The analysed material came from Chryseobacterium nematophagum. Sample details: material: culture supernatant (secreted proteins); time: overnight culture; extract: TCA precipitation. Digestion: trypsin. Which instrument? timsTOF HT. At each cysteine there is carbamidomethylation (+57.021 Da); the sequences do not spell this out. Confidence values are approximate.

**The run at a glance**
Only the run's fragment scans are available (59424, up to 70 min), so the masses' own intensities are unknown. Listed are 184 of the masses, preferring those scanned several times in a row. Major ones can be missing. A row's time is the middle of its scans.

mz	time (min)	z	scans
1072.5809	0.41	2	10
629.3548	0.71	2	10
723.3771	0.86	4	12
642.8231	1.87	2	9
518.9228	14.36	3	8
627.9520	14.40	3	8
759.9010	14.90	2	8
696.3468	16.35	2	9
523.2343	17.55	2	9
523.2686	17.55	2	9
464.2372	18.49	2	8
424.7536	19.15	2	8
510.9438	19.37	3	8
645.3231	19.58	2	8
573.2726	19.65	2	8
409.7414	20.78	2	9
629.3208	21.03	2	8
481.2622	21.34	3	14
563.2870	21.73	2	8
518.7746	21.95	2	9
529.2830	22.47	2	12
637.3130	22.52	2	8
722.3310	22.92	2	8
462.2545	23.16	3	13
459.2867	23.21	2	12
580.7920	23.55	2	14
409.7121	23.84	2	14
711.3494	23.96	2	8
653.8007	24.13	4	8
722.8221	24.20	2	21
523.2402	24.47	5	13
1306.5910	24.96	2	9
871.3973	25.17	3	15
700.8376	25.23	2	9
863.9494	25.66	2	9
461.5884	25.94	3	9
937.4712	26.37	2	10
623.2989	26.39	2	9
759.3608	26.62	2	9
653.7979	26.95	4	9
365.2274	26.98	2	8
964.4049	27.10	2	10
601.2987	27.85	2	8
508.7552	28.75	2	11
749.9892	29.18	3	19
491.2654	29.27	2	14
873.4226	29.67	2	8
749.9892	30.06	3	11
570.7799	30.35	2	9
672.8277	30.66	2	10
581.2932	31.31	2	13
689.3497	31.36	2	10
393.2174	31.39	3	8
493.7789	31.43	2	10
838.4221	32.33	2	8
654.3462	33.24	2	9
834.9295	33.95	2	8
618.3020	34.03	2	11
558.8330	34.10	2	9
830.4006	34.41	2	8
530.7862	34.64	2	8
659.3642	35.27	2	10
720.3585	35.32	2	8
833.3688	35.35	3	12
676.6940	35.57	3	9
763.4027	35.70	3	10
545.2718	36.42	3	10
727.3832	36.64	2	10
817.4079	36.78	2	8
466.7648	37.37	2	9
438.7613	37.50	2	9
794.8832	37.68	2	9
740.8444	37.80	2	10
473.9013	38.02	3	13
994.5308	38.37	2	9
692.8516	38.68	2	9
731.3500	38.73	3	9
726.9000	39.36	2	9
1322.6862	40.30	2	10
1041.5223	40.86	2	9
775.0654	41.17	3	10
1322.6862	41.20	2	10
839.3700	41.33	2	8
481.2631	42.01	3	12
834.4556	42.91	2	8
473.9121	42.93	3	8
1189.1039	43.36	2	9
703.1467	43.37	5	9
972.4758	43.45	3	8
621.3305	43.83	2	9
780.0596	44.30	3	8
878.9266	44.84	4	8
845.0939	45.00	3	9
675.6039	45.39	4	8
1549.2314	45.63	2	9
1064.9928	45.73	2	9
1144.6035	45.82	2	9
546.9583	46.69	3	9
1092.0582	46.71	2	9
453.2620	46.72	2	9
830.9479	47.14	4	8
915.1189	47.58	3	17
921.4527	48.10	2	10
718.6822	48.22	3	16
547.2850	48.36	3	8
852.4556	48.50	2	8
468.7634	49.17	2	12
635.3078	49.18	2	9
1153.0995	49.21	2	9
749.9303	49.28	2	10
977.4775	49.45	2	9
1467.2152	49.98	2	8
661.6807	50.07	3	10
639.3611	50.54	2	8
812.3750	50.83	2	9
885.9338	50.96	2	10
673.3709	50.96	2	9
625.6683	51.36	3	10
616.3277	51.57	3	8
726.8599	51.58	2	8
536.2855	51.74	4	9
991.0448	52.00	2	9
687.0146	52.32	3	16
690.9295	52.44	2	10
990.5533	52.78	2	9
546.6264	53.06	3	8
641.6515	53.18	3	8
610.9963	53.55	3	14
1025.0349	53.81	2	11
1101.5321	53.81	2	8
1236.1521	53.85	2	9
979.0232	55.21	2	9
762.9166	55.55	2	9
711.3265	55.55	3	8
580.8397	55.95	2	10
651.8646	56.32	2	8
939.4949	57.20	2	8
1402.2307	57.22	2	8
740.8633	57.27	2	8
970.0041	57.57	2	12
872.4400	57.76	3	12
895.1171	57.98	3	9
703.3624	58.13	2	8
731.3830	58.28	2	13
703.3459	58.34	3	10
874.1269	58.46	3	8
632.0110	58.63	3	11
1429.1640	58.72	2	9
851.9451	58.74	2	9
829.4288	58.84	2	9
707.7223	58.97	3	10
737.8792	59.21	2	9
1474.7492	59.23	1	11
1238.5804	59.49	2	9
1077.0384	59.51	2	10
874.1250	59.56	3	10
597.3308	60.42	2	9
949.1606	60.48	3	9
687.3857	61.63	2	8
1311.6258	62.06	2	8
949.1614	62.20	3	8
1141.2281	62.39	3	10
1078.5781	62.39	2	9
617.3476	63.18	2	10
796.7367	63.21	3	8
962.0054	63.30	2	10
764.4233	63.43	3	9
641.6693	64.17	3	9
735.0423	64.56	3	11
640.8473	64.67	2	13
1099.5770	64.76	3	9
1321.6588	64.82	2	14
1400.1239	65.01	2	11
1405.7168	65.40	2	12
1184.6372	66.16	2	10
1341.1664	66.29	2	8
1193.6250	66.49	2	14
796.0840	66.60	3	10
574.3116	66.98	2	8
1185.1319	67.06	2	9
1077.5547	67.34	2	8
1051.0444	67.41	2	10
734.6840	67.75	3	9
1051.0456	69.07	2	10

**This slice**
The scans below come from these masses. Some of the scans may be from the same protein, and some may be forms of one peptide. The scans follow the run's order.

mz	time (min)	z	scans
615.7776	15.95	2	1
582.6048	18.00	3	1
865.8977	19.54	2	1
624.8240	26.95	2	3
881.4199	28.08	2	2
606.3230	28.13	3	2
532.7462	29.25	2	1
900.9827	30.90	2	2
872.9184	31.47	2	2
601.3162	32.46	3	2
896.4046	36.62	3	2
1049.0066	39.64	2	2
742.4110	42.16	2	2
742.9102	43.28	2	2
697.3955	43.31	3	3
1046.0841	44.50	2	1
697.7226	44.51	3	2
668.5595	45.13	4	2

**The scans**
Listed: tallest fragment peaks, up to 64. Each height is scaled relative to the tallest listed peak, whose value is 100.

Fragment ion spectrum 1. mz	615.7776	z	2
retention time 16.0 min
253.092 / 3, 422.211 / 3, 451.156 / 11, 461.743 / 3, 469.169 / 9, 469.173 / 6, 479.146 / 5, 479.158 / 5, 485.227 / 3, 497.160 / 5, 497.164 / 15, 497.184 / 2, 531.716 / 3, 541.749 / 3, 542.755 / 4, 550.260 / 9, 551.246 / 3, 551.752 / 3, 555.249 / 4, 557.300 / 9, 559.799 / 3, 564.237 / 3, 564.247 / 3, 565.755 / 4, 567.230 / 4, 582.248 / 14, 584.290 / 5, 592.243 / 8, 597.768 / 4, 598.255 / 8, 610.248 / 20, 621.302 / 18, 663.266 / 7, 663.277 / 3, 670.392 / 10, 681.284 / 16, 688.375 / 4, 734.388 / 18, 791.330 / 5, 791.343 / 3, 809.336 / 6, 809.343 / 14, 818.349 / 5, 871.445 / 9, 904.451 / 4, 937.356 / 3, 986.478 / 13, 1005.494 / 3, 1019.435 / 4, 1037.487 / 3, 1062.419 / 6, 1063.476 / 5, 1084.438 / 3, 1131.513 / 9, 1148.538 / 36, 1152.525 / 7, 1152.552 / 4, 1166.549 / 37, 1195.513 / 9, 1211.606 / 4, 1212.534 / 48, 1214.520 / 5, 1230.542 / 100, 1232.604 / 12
Peak labels: {"422.211": "y3 +M[Oxidation]QK", "550.260": "y4 +Q", "621.302": "y5 +A", "734.388": "y6 +L", "871.445": "y7 +H", "986.478": "y8 +D", "497.164": "b4", "610.248": "b5 +L", "681.284": "b6 +A", "809.343": "b7 +Q", "1084.438": "b9 +M[Oxidation]Q", "670.392": "y6-CH4SO", "485.227": "y8-NH3²⁺", "479.158": "b4-H2O", "592.243": "b5-H2O", "663.277": "b6-H2O", "791.330": "b7-H2O", "469.169": "a4", "582.248": "a5", "1230.542": "p"}
Likeliest peptide: EDDHLAQM[Oxidation]QK
Confidence in the match: confident
Competing matches: n/a

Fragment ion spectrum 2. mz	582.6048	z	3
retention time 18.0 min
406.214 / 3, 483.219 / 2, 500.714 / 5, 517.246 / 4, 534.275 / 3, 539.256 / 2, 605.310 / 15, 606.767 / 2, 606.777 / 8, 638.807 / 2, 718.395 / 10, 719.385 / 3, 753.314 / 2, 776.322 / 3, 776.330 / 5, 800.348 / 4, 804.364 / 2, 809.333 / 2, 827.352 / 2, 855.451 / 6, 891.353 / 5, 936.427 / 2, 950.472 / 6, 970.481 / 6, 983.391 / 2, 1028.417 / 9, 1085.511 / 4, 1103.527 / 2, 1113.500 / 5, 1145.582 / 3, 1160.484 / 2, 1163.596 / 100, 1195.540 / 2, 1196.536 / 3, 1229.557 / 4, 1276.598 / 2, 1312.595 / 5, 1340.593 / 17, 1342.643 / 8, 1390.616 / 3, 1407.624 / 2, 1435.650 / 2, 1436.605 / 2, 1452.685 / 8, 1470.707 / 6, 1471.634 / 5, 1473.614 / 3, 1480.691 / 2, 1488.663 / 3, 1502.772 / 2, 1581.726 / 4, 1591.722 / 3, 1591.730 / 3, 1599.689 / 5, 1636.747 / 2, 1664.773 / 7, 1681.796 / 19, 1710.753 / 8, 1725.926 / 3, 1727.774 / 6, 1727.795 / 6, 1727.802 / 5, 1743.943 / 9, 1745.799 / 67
Peak labels: {"406.214": "y3 +MQK", "534.275": "y4 +Q", "605.310": "y5 +A", "718.395": "y6 +L", "855.451": "y7 +H", "970.481": "y8 +D", "1085.511": "y9 +D", "1342.643": "y11 +KE", "1470.707": "y12 +Q", "776.322": "b6", "891.353": "b7 +D", "1028.417": "b8 +H", "606.767": "b10²⁺ +LA", "1340.593": "b11 +Q", "1471.634": "b12 +M", "1599.689": "b13 +Q", "800.348": "b13²⁺", "517.246": "y4-NH3", "1196.536": "y10-H2O", "1452.685": "y12-H2O", "1581.726": "y13-NH3", "827.352": "b7-CH4SO", "1276.598": "b11-CH4SO", "1312.595": "a11", "1745.799": "p"}
Likeliest peptide: M[Oxidation]QQKEDDHLAQMQK
Confidence in the match: confident
Competing matches: n/a

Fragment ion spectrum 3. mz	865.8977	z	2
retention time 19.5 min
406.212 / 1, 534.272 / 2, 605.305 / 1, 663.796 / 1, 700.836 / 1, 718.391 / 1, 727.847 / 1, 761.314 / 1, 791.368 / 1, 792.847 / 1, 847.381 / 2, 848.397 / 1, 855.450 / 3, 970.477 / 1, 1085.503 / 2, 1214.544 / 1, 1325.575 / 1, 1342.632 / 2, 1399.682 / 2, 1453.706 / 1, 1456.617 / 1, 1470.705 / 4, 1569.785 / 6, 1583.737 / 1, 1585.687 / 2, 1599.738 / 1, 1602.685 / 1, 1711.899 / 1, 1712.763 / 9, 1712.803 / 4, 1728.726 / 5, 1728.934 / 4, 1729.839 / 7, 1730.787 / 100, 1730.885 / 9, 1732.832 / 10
Relative to scan 2, this peptide measures about 15.01 Da lighter. The peaks in common include scan 2's y4, y5, y6, y7, y8, y9, y11 and y12. Shifted by that mass, divided by the ion's charge: scan 2's b6 to 761.314, b11 to 1325.575, b12 to 1456.617, b13²⁺ to 792.847.
Peak labels: {"406.212": "y3 +MQK", "534.272": "y4 +Q", "605.305": "y5 +A", "718.391": "y6 +L", "855.450": "y7 +H", "970.477": "y8 +D", "1085.503": "y9 +D", "1214.544": "y10 +E", "1342.632": "y11 +K", "1470.705": "y12 +Q", "1599.738": "y13 +Q[Deamidated]", "761.314": "b6", "1325.575": "b11", "1456.617": "b12 +M", "792.847": "b13²⁺ +Q", "791.368": "y13-H2O²⁺", "1730.787": "p"}
Likeliest peptide: MQ[Deamidated]QKEDDHLAQMQK
Confidence in the match: leaning
Competing matches: MQQ[Deamidated]KEDDHLAQMQK (doubtful)
The site of the modification is ambiguous.

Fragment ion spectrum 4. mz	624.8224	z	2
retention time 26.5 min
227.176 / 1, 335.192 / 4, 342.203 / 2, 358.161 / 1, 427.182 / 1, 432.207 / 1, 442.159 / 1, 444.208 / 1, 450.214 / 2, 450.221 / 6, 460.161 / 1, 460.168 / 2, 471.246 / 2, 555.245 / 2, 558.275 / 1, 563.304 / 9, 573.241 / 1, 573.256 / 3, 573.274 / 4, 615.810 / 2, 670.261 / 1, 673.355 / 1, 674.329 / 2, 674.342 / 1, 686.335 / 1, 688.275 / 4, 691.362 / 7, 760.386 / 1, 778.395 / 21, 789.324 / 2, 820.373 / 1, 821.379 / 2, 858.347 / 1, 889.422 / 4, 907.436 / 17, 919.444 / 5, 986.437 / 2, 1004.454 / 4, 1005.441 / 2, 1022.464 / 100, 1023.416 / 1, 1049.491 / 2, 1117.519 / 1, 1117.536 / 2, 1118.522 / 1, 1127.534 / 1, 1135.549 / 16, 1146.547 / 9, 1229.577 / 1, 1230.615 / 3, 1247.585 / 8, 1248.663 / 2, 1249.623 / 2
Peak labels: {"335.192": "y3 +TSK", "450.221": "y4 +D", "563.304": "y5 +L", "691.362": "y6 +Q", "778.395": "y7 +S", "907.436": "y8 +E", "1022.464": "y9 +D", "1135.549": "y10 +I", "227.176": "b2 +II", "342.203": "b3 +D", "471.246": "b4 +E", "558.275": "b5 +S", "686.335": "b6 +Q", "432.207": "y4-H2O", "673.355": "y6-H2O", "674.329": "y6-NH3", "760.386": "y7-H2O", "889.422": "y8-H2O", "1004.454": "y9-H2O", "1005.441": "y9-NH3", "1117.536": "y10-H2O", "1118.522": "y10-NH3", "615.810": "p-H2O²⁺", "358.161": "int(IDE)", "444.208": "int(SQLD)", "460.168": "int(DESQ)"}
Likeliest peptide: IIDESQLDTSK
Confidence in the match: confident
Competing matches: n/a

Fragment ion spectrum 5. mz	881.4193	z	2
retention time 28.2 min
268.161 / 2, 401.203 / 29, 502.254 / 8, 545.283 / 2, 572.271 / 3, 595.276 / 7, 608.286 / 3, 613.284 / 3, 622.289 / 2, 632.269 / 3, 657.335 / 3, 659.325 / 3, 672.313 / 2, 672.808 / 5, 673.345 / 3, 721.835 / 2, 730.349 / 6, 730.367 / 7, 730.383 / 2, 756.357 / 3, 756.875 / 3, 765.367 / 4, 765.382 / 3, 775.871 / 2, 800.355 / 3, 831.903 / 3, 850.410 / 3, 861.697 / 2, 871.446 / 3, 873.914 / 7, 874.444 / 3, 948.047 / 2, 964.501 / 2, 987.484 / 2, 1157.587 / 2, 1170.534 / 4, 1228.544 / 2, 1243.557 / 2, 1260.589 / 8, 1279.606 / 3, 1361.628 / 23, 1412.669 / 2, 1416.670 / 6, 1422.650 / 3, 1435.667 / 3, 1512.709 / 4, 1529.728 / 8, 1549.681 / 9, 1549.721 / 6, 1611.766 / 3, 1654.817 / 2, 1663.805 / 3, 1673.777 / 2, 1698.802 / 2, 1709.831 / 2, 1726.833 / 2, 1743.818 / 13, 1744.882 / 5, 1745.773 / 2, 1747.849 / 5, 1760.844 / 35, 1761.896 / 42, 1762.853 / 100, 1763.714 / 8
Peak labels: {"401.203": "y4", "502.254": "y5 +T", "545.283": "b5", "659.325": "b6 +N", "730.367": "b7 +A", "595.276": "b11²⁺", "1260.589": "b12 +A", "1361.628": "b13 +T", "1529.728": "b15 +PA", "765.367": "b15²⁺", "1243.557": "b12-NH3", "622.289": "b12-NH3²⁺", "672.313": "b13-H2O²⁺", "672.808": "b13-NH3²⁺", "1512.709": "b15-NH3", "756.357": "b15-H2O²⁺", "1611.766": "b16-NH3", "632.269": "int(PM[Oxidation]NTAT)"}
Likeliest peptide: RGTVMNAPM[Oxidation]NTATPAVN[Deamidated]
Confidence in the match: fairly confident
Competing matches: n/a

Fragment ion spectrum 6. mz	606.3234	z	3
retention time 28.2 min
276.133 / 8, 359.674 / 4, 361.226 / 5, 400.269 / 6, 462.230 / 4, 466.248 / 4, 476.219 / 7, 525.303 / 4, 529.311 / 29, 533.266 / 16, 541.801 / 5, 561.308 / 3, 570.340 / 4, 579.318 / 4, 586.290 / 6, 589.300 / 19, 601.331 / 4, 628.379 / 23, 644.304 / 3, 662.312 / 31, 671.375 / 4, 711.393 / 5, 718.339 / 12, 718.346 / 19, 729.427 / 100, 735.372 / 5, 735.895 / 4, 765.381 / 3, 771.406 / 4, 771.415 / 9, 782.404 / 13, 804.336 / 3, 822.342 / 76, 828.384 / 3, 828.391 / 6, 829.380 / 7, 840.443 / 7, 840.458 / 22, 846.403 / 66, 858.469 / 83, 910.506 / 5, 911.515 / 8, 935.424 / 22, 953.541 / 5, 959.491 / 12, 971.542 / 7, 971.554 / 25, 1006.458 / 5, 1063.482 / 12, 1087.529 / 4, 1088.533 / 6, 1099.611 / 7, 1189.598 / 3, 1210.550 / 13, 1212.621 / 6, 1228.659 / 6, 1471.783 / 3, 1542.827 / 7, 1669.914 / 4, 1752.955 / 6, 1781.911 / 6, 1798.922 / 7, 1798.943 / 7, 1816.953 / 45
Peak labels: {"400.269": "y3 +RPK", "529.311": "y4 +E", "628.379": "y5 +V", "729.427": "y6 +T", "858.469": "y7 +E", "971.554": "y8 +L", "1099.611": "y9 +Q", "1228.659": "y10 +E", "671.375": "y11²⁺ +L", "735.895": "y12²⁺ +E", "771.415": "y13²⁺ +A", "1669.914": "y14 +K", "476.219": "b4", "589.300": "b5 +L", "718.346": "b6 +E", "359.674": "b6²⁺", "846.403": "b7 +Q", "959.491": "b8 +L", "1088.533": "b9 +E", "840.458": "y7-H2O", "953.541": "y8-H2O", "541.801": "y9-NH3²⁺", "525.303": "b5-CH4SO", "782.404": "b7-CH4SO", "828.391": "b7-H2O", "829.380": "b7-NH3", "586.290": "b10-H2O²⁺", "561.308": "a5", "1816.953": "p"}
Likeliest peptide: M[Oxidation]KAELEQLETVERPK
Confidence in the match: confident
Competing matches: n/a

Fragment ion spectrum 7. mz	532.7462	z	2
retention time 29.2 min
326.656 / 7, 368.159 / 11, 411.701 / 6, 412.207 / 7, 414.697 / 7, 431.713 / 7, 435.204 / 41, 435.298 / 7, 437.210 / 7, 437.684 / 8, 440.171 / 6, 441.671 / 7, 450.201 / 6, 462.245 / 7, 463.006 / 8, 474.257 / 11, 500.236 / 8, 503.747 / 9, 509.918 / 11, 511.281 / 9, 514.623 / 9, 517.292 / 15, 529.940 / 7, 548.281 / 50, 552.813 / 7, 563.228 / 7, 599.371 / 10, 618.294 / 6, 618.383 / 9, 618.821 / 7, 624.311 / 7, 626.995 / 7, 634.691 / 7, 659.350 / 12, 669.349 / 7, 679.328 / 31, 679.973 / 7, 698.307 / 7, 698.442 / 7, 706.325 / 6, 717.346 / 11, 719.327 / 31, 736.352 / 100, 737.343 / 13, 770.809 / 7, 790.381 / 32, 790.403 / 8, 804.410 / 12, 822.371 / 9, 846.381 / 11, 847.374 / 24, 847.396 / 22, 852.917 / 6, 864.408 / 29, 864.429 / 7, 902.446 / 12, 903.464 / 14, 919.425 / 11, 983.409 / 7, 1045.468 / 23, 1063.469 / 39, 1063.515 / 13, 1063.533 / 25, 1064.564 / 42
Peak labels: {"435.204": "y3 +EMR", "548.281": "y4 +L", "679.328": "y5 +M", "736.352": "y6 +G", "864.408": "y7 +Q", "719.327": "y6-NH3", "846.381": "y7-H2O", "847.374": "y7-NH3", "368.159": "b4-H2O"}
Likeliest peptide: EAQGMLEMR
Confidence in the match: confident
Competing matches: n/a

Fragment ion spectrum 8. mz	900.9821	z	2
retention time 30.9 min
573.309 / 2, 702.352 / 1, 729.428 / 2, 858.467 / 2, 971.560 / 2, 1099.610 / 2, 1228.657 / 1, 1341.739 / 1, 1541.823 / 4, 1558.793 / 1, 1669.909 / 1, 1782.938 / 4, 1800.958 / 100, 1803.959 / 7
Against scan 6, this peptide measures about 16.00 Da lighter. Shared peaks include scan 6's y6, y7, y8, y9, y10 and y14. Moved by the same mass: that scan's b5 to 573.309, b6 to 702.352.
Peak labels: {"729.428": "y6", "858.467": "y7 +E", "971.560": "y8 +L", "1099.610": "y9 +Q", "1228.657": "y10 +E", "1341.739": "y11 +L", "1541.823": "y13 +AE", "1669.909": "y14 +K", "573.309": "b5", "702.352": "b6 +E", "1800.958": "p"}
Likeliest peptide: MKAELEQLETVERPK
Confidence in the match: fairly confident
Competing matches: n/a

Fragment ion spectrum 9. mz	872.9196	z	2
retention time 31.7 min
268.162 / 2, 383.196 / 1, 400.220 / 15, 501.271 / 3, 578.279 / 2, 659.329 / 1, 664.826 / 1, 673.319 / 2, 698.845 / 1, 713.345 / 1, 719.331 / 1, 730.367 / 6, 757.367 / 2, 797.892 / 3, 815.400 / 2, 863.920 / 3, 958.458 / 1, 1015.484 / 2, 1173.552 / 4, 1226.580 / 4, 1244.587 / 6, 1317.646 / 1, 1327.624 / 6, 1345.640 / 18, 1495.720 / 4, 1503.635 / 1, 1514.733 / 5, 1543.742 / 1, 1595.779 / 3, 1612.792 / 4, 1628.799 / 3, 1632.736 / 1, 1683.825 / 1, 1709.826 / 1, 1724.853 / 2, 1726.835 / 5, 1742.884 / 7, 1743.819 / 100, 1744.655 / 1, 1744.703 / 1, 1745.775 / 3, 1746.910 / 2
Peak labels: {"400.220": "y4", "501.271": "y5 +T", "1015.484": "y10", "659.329": "b6", "730.367": "b7 +A", "958.458": "b9 +PM", "1173.552": "b11 +NT", "1244.587": "b12 +A", "1345.640": "b13 +T", "673.319": "b13²⁺", "757.367": "b15²⁺ +PA", "1612.792": "b16 +V", "383.196": "y4-NH3", "713.345": "b7-NH3", "578.279": "b11-H2O²⁺", "1226.580": "b12-H2O", "1327.624": "b13-H2O", "1495.720": "b15-H2O", "1595.779": "b16-NH3", "797.892": "b16-H2O²⁺", "1317.646": "a13", "863.920": "p-H2O²⁺"}
Likeliest peptide: RGTVMNAPMNTATPAVN
Confidence in the match: fairly confident
Competing matches: n/a

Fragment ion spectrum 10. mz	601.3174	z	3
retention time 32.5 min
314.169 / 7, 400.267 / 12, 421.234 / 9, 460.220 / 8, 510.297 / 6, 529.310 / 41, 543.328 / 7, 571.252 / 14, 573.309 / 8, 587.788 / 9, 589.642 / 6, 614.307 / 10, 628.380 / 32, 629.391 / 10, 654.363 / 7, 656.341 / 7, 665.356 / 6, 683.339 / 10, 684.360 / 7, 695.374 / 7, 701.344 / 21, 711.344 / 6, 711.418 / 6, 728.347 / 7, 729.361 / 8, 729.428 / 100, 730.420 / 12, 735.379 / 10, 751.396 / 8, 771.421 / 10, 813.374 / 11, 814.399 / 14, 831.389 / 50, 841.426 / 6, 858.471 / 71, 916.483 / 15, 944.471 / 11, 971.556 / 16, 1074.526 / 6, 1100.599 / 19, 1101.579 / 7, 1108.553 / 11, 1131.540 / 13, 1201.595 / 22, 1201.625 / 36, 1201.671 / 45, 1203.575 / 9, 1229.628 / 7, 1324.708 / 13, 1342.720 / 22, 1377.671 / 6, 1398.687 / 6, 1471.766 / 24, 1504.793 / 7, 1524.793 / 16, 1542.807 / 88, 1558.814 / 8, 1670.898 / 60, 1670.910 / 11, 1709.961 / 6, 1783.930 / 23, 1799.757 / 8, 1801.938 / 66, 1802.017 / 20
Against scan 8, the neutral mass is about 0.98 Da heavier. Shared peaks include that scan's b5, y6, y7 and y8. Moved by the same mass: that scan's y9 to 1100.599, y10 to 1229.628, y11 to 1342.720, y13 to 1542.807, y14 to 1670.898.
Peak labels: {"400.267": "y3 +RPK", "529.310": "y4 +E", "628.380": "y5 +V", "729.428": "y6 +T", "858.471": "y7 +E", "971.556": "y8 +L", "1100.599": "y9 +Q[Deamidated]", "1229.628": "y10 +E", "1342.720": "y11 +L", "1471.766": "y12 +E", "1542.807": "y13 +A", "1670.898": "y14 +K", "460.220": "b4", "573.309": "b5 +L", "831.389": "b7 +EQ[Deamidated]", "944.471": "b8 +L", "587.788": "b10²⁺ +ET", "711.418": "y6-H2O", "1324.708": "y11-H2O", "1524.793": "y13-H2O", "813.374": "b7-H2O", "916.483": "a8", "1801.938": "p", "314.169": "int(AEL)"}
Likeliest peptide: MKAELEQ[Deamidated]LETVERPK
Confidence in the match: confident
Competing matches: n/a

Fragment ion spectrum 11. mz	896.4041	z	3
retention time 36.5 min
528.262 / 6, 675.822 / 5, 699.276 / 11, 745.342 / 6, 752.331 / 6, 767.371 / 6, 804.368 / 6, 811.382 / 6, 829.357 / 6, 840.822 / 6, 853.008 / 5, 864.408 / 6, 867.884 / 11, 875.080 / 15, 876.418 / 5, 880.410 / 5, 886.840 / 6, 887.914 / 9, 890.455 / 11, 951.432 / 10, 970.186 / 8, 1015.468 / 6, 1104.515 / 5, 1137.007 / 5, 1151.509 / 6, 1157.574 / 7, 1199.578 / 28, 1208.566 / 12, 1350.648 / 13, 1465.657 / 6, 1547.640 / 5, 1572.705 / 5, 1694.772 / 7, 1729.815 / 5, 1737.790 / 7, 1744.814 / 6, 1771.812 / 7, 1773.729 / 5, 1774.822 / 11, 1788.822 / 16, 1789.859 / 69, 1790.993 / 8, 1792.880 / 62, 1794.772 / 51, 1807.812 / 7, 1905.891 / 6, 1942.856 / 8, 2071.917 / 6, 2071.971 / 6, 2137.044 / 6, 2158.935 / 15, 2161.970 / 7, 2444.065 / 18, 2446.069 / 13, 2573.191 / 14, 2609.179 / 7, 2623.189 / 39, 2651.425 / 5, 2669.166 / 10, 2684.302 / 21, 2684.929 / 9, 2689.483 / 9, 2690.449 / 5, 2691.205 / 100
Peak labels: {"752.331": "y6", "880.410": "y7 +Q", "951.432": "y8 +A", "1208.566": "y10 +KE", "1350.648": "y12 +AA", "675.822": "y12²⁺", "1465.657": "y13 +D", "1942.856": "y17", "2071.917": "y18 +E", "2158.935": "y19 +S", "2444.065": "y22 +GDL", "745.342": "b7", "804.368": "b15²⁺", "1807.812": "b17 +EA"}
Likeliest peptide: DKGDLSENAEYDAAKEAQGM[Oxidation]LEMR
Confidence in the match: tentative
Competing matches: DKGDLSENAEYDAAKEAQGMLEM[Oxidation]R (doubtful)
The site of the modification is ambiguous.

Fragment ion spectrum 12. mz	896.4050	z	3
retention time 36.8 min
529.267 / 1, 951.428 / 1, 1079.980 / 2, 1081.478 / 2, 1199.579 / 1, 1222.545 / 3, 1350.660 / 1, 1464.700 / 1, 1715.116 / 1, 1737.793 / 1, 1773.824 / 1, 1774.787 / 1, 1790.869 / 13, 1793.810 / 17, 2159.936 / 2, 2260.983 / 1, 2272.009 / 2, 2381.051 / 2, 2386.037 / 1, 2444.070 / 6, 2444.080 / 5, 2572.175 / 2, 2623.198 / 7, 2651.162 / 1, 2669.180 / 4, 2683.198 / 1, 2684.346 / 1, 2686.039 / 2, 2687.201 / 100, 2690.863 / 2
Peak labels: {"951.428": "y8", "1350.660": "y12", "1079.980": "y19²⁺", "2272.009": "y20 +L", "2444.070": "y22 +GD", "2572.175": "y23 +K", "529.267": "b5", "1222.545": "b11", "2687.201": "p"}
Likeliest peptide: DKGDLSENAEYDAAKEAQGM[Oxidation]LEMR
Confidence in the match: tentative
Competing matches: DKGDLSENAEYDAAKEAQGMLEM[Oxidation]R (tentative)
The site of the modification is ambiguous.

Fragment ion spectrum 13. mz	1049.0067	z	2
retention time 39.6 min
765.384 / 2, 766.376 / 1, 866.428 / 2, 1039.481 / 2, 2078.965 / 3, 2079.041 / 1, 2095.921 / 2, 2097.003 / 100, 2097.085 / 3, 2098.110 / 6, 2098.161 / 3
Peak labels: {"765.384": "y6", "866.428": "y7 +T", "2097.003": "p"}
Likeliest peptide: AQMDADMKNILTPEQYTK
Confidence in the match: tentative
Competing matches: n/a

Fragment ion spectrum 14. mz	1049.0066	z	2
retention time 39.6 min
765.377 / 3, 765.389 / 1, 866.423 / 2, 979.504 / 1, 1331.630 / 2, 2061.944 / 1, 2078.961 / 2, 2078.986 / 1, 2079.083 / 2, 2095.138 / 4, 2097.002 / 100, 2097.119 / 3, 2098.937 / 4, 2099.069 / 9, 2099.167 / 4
Peak labels: {"765.377": "y6", "866.423": "y7 +T", "979.504": "y8 +L", "2097.002": "p"}
Likeliest peptide: AQMDADMKNILTPEQYTK
Confidence in the match: tentative
Competing matches: n/a

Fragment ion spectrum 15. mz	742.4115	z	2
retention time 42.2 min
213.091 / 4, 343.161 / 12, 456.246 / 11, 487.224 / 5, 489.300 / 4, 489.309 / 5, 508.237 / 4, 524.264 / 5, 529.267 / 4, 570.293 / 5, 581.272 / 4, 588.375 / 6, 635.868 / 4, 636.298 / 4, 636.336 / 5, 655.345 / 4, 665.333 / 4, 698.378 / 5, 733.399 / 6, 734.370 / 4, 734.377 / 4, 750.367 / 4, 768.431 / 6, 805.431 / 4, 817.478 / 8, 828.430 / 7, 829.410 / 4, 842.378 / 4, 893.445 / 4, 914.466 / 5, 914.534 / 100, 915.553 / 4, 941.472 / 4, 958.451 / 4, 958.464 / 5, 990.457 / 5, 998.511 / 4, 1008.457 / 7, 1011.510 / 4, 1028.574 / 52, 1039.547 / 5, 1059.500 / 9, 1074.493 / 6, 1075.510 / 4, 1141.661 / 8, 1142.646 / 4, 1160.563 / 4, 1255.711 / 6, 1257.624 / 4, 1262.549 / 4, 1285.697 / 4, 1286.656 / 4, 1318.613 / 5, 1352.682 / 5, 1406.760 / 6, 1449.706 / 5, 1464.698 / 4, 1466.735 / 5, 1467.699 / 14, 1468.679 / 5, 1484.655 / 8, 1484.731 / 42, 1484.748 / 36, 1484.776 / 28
Peak labels: {"489.300": "y4", "588.375": "y5 +V", "817.478": "y7 +TQ", "914.534": "y8 +P", "1028.574": "y9 +N", "1141.661": "y10 +L", "1255.711": "y11 +N", "343.161": "b3 +DLN", "456.246": "b4 +L", "570.293": "b5 +N", "733.399": "p-H2O²⁺", "655.345": "int(PTQVTQ)"}
Likeliest peptide: DLNLNPTQVTQIK
Confidence in the match: confident
Competing matches: n/a

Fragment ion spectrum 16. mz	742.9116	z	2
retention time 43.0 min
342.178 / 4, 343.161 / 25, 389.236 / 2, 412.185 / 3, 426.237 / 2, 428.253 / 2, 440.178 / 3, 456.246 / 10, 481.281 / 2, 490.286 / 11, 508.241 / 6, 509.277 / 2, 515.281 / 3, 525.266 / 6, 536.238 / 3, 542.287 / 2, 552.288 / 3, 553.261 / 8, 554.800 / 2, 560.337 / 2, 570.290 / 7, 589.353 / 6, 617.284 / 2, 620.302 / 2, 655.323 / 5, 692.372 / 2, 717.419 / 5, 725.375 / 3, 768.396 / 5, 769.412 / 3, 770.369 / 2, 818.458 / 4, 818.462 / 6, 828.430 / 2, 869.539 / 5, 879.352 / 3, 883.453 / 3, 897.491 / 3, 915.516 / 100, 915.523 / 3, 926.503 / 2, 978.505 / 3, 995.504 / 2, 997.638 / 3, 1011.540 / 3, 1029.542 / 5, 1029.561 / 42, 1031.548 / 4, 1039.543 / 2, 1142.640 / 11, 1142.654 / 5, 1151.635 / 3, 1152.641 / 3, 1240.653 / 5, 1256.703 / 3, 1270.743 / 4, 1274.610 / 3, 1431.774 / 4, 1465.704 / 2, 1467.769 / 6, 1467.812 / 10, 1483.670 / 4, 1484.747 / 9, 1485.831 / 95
Compared with scan 15, the neutral mass is about 1.00 Da heavier. Shared peaks include scan 15's b3, b4 and b5. Shifted by that mass: scan 15's y7 to 818.462, y8 to 915.516, y9 to 1029.561, y10 to 1142.640, y11 to 1256.703.
Peak labels: {"389.236": "y3 +Q[Deamidated]IK", "490.286": "y4 +T", "589.353": "y5 +V", "717.419": "y6 +Q", "818.462": "y7 +T", "915.516": "y8 +P", "1029.561": "y9 +N", "515.281": "y9²⁺", "1142.640": "y10 +L", "1256.703": "y11 +N", "343.161": "b3 +DLN", "456.246": "b4 +L", "570.290": "b5 +N", "768.396": "b7 +PT", "995.504": "b9 +QV", "897.491": "y8-H2O", "1011.540": "y9-H2O", "552.288": "b5-H2O", "553.261": "b5-NH3", "978.505": "b9-NH3", "428.253": "a4", "342.178": "int(NLN)", "426.237": "int(LNPT)"}
Likeliest peptide: DLNLNPTQVTQ[Deamidated]IK
Confidence in the match: fairly confident
Competing matches: n/a

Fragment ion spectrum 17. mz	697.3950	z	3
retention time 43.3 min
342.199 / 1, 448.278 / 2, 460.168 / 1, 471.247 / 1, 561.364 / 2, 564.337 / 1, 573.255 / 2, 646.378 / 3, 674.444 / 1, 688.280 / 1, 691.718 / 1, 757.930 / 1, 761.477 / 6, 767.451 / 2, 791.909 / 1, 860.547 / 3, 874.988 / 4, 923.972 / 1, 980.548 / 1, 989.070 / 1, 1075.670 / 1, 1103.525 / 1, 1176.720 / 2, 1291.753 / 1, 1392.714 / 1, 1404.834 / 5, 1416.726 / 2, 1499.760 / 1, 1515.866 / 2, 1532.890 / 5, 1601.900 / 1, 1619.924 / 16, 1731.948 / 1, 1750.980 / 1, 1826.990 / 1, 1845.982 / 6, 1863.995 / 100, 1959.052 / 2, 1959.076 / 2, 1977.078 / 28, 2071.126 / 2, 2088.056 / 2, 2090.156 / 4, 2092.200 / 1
Relative to scan 4, the neutral mass is about 841.53 Da heavier. The peaks in common include scan 4's b3 and b4. Shifted by that mass: scan 4's y3 to 1176.720 (y11 here), y4 to 1291.753 (y12 here), y5 to 1404.834 (y13 here), y6 to 1532.890 (y14 here), y7 to 1619.924 (y15 here).
Peak labels: {"448.278": "y4", "561.364": "y5 +L", "674.444": "y6 +I", "761.477": "y7 +S", "860.547": "y8 +V", "1075.670": "y10 +SK", "1176.720": "y11 +T", "1291.753": "y12 +D", "646.378": "y12²⁺", "1404.834": "y13 +L", "1532.890": "y14 +Q", "1619.924": "y15 +S", "874.988": "y16²⁺ +E", "1863.995": "y17 +D", "1977.078": "y18 +I", "342.199": "b3 +IID", "471.247": "b4 +E", "1416.726": "b13", "1515.866": "y14-NH3", "1601.900": "y15-H2O", "1731.948": "y16-NH3", "1845.982": "y17-H2O", "1959.076": "y18-H2O", "1826.990": "b17-H2O", "691.718": "p-NH3³⁺", "2090.156": "p", "460.168": "int(DESQ)"}
Likeliest peptide: IIDESQLDTSKVSILTTVK
Confidence in the match: confident
Competing matches: n/a

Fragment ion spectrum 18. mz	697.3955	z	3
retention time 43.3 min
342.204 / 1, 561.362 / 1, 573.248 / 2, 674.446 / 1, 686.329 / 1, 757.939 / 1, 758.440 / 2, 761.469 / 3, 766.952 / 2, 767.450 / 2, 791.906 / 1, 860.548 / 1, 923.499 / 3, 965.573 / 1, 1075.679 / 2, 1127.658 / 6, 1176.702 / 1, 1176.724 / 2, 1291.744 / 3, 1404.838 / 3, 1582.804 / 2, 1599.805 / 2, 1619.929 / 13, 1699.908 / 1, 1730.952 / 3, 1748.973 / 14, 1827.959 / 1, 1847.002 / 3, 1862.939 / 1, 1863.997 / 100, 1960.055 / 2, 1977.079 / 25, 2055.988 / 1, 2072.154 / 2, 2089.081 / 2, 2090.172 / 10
The same precursor as scan 17 and at about the same time. Recurring here: scan 17's y8, y10, y11, y12, y13, y15, y17 and y18.
Peak labels: {"561.362": "y5", "674.446": "y6 +I", "860.548": "y8 +VS", "1075.679": "y10 +SK", "1176.724": "y11 +T", "1291.744": "y12 +D", "1404.838": "y13 +L", "766.952": "y14²⁺ +Q", "1619.929": "y15 +S", "1748.973": "y16 +E", "1863.997": "y17 +D", "1977.079": "y18 +I", "342.204": "b3 +IID", "757.939": "y14-H2O²⁺", "758.440": "y14-NH3²⁺", "1730.952": "y16-H2O", "923.499": "y17-H2O²⁺", "1960.055": "y18-NH3", "1827.959": "b17-NH3", "2090.172": "p", "767.450": "y14²⁺ 13C"}
Likeliest peptide: IIDESQLDTSKVSILTTVK
Confidence in the match: confident
Competing matches: n/a

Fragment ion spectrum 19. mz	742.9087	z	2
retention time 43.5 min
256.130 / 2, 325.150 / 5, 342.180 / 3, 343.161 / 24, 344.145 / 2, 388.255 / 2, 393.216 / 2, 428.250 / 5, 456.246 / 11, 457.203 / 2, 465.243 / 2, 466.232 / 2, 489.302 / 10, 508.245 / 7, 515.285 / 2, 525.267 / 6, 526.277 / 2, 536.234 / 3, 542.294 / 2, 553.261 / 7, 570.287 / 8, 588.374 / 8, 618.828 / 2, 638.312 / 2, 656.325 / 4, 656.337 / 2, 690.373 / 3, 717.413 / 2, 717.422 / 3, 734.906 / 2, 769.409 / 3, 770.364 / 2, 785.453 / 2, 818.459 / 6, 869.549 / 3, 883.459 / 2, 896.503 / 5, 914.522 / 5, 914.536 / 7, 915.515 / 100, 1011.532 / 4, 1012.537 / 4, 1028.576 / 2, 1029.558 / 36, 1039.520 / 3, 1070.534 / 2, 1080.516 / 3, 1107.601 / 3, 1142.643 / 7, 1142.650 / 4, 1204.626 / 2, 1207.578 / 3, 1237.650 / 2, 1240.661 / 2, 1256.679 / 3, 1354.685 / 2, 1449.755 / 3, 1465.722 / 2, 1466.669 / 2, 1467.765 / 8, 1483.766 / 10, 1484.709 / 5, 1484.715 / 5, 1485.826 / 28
Same precursor as scan 16 and at about the same time. A modification may sit on another residue here, which would move the fragments between the two sites. Recurring here: that scan's b5, y6, y7, y8, y9, y9²⁺, y10 and y11.
Peak labels: {"388.255": "y3 +QIK", "489.302": "y4 +T", "588.374": "y5 +V", "717.413": "y6 +Q[Deamidated]", "818.459": "y7 +T", "915.515": "y8 +P", "1029.558": "y9 +N", "515.285": "y9²⁺", "1142.643": "y10 +L", "1256.679": "y11 +N", "343.161": "b3 +DLN", "456.246": "b4 +L", "570.287": "b5 +N", "1012.537": "y9-NH3", "325.150": "b3-H2O", "553.261": "b5-NH3", "1080.516": "b10-NH3", "428.250": "a4", "542.294": "a5", "656.325": "int(PTQ[Deamidated]VTQ)"}
Likeliest peptide: DLNLNPTQ[Deamidated]VTQIK
Confidence in the match: confident
Competing matches: n/a

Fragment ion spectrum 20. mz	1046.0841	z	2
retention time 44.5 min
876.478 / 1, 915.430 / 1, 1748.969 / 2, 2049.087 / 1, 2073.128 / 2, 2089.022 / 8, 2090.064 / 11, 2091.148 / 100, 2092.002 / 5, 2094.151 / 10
Peak labels: {"1748.969": "y16"}
Likeliest peptide: IIDESQLDTSKVSILTTVK selected as M+1
Confidence in the match: doubtful
Competing matches: IIDESQ[Deamidated]LDTSKVSILTTVK (doubtful)
A deamidated peptide is hard to tell from a heavier isotope of the unmodified one.

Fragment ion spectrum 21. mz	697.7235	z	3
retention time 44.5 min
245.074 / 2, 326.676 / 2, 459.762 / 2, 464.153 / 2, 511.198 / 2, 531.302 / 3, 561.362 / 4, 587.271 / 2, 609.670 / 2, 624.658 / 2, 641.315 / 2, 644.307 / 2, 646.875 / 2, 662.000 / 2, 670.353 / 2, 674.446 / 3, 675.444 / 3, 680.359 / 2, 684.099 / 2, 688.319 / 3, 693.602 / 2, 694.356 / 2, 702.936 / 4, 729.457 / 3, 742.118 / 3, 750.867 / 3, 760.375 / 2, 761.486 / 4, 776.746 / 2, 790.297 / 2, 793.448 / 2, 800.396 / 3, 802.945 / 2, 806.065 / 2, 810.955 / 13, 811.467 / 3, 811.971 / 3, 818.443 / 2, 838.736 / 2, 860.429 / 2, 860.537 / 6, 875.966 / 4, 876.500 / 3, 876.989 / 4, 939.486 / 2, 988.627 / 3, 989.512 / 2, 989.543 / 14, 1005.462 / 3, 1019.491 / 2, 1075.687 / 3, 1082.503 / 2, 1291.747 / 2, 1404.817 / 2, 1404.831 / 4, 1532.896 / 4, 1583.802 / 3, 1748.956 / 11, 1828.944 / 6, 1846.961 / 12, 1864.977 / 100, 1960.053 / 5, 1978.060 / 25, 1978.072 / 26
Compared with scan 18, the neutral mass is about 0.98 Da heavier. The peaks in common include that scan's y5, y6, y8, y10, y12 and y13. Shifted by that mass: that scan's y17 to 1864.977, y18 to 1978.060.
Peak labels: {"561.362": "y5", "674.446": "y6 +I", "761.486": "y7 +S", "860.537": "y8 +V", "988.627": "y9 +K", "1075.687": "y10 +S", "1291.747": "y12 +DT", "1404.831": "y13 +L", "810.955": "y15²⁺ +SQ[Deamidated]", "1864.977": "y17 +DE", "1978.060": "y18 +I", "989.543": "y18²⁺", "800.396": "b7", "1846.961": "y17-H2O", "1960.053": "y18-H2O", "1828.944": "b17-NH3"}
Likeliest peptide: IIDESQ[Deamidated]LDTSKVSILTTVK
Confidence in the match: fairly confident
Competing matches: n/a

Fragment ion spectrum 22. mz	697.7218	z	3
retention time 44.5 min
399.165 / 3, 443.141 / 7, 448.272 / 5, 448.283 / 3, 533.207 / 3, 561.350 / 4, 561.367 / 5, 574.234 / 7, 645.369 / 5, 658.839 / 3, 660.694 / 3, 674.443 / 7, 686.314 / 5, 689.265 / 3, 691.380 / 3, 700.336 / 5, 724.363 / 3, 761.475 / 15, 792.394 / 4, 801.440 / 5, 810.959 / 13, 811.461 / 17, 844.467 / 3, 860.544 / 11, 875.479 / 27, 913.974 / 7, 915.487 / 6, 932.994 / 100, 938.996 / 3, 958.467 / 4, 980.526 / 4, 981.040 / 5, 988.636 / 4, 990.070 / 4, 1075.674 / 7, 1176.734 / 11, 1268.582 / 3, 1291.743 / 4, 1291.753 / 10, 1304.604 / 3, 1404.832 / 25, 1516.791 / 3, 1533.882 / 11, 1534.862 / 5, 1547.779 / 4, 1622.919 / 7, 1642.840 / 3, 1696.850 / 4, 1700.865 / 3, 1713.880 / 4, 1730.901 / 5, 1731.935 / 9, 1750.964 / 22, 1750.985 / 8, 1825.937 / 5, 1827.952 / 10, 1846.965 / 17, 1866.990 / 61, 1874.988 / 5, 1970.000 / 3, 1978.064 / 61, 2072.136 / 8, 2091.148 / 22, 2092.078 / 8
Same precursor as scan 21 and at about the same time. The peaks in common include scan 21's y7, y8, y9, y10, y12, y13, y15²⁺ and y18.
Peak labels: {"448.272": "y4", "561.367": "y5 +L", "674.443": "y6 +I", "761.475": "y7 +S", "860.544": "y8 +V", "988.636": "y9 +K", "1075.674": "y10 +S", "1176.734": "y11 +T", "1291.743": "y12 +D", "1404.832": "y13 +L", "1533.882": "y14 +Q[Deamidated]", "810.959": "y15²⁺ +S", "875.479": "y16²⁺ +E", "932.994": "y17²⁺ +D", "1978.064": "y18 +I", "1731.935": "y16-H2O", "1846.965": "y17-H2O", "980.526": "y18-H2O²⁺", "1827.952": "b17-H2O", "2091.148": "p", "811.461": "y15²⁺ 13C"}
Likeliest peptide: IIDESQ[Deamidated]LDTSKVSILTTVK
Confidence in the match: confident
Competing matches: n/a

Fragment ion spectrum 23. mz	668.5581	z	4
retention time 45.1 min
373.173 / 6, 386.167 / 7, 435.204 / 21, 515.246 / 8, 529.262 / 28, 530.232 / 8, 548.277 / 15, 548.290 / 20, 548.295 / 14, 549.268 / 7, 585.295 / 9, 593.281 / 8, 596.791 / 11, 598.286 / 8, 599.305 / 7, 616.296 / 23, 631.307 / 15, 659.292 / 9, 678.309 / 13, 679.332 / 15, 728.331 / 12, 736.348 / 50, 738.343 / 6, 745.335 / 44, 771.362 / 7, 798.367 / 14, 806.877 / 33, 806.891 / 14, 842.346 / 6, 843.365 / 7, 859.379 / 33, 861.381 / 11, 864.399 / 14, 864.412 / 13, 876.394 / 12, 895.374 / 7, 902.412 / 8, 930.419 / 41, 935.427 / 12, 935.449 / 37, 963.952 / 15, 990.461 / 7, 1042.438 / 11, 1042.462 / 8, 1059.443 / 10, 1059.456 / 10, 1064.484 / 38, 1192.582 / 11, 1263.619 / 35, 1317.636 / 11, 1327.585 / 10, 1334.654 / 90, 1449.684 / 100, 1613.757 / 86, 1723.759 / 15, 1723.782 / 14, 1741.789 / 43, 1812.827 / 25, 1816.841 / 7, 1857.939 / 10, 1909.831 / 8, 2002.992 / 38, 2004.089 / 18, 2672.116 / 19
Compared with scan 7, this peptide measures about 1606.73 Da heavier. Recurring here: scan 7's y3, y4, y5, y6 and y7.
Peak labels: {"435.204": "y3 +EMR", "548.290": "y4 +L", "679.332": "y5 +M", "736.348": "y6 +G", "864.412": "y7 +Q", "935.449": "y8 +A", "1064.484": "y9 +E", "1192.582": "y10 +K", "596.791": "y10²⁺", "1263.619": "y11 +A", "1334.654": "y12 +A", "1449.684": "y13 +D", "806.877": "y14²⁺ +Y", "1741.789": "y15 +E", "1812.827": "y16 +A", "963.952": "y17²⁺ +N", "529.262": "b5", "616.296": "b6 +S", "745.335": "b7 +E", "373.173": "b7²⁺", "859.379": "b8 +N", "930.419": "b9 +A", "1059.456": "b10 +E", "530.232": "b10²⁺", "1317.636": "y12-NH3", "798.367": "y14-NH3²⁺", "1723.782": "y15-H2O", "1909.831": "y17-NH3", "598.286": "b6-H2O", "842.346": "b8-NH3", "1042.438": "b10-NH3", "386.167": "int(EAQG)"}
Likeliest peptide: DKGDLSENAEYDAAKEAQGMLEMR
Confidence in the match: confident
Competing matches: n/a

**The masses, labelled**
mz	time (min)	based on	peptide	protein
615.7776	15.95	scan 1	EDDHLAQM[Oxidation]QK	DUF4890 domain-containing protein (A0A3M7LFU1)
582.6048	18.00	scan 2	M[Oxidation]QQKEDDHLAQMQK	DUF4890 domain-containing protein (A0A3M7LFU1)
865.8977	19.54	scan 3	MQ[Deamidated]QKEDDHLAQMQK (site uncertain)	DUF4890 domain-containing protein (A0A3M7LFU1)
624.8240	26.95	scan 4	IIDESQLDTSK	greA
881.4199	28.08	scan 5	RGTVMNAPM[Oxidation]NTATPAVN[Deamidated]	DUF4890 domain-containing protein (A0A3M7LFU1)
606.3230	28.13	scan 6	M[Oxidation]KAELEQLETVERPK	greA
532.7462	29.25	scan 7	EAQGMLEMR	greA
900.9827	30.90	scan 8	MKAELEQLETVERPK	greA
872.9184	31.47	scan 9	RGTVMNAPMNTATPAVN	DUF4890 domain-containing protein (A0A3M7LFU1)
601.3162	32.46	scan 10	MKAELEQ[Deamidated]LETVERPK	greA
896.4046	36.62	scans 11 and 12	DKGDLSENAEYDAAKEAQGM[Oxidation]LEMR (site uncertain)	greA
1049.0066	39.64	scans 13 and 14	AQMDADMKNILTPEQYTK (uncertain)	DUF4890 domain-containing protein (A0A3M7LFU1), if the peptide is right
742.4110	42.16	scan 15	DLNLNPTQVTQIK	DUF4890 domain-containing protein (A0A3M7LFU1)
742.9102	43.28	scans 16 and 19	DLNLNPTQ[Deamidated]VTQIK	DUF4890 domain-containing protein (A0A3M7LFU1)
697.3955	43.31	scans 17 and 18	IIDESQLDTSKVSILTTVK	greA
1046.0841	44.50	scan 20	IIDESQLDTSKVSILTTVK selected as M+1 (only a guess)	greA, if the peptide is right
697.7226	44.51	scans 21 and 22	IIDESQ[Deamidated]LDTSKVSILTTVK	greA
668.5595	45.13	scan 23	DKGDLSENAEYDAAKEAQGMLEMR	greA

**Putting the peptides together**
- Scans 1, 2, 3, 5, 9, 15, 16 and 19: 4 peptides of DUF4890 domain-containing protein (D1632_04340, A0A3M7LFU1). These scans cover residues 38-64 and 135-151 of its 151 residues. Scans 13 and 14 may belong here too.
- Scans 4, 6, 7, 8, 10, 11, 12, 17, 18, 21, 22 and 23: 5 peptides of Transcription elongation factor GreA (greA, A0A3M7LEQ0). These scans cover residues 13-27, 37-60 and 73-91 of its 156 residues. Scan 20 may belong here too.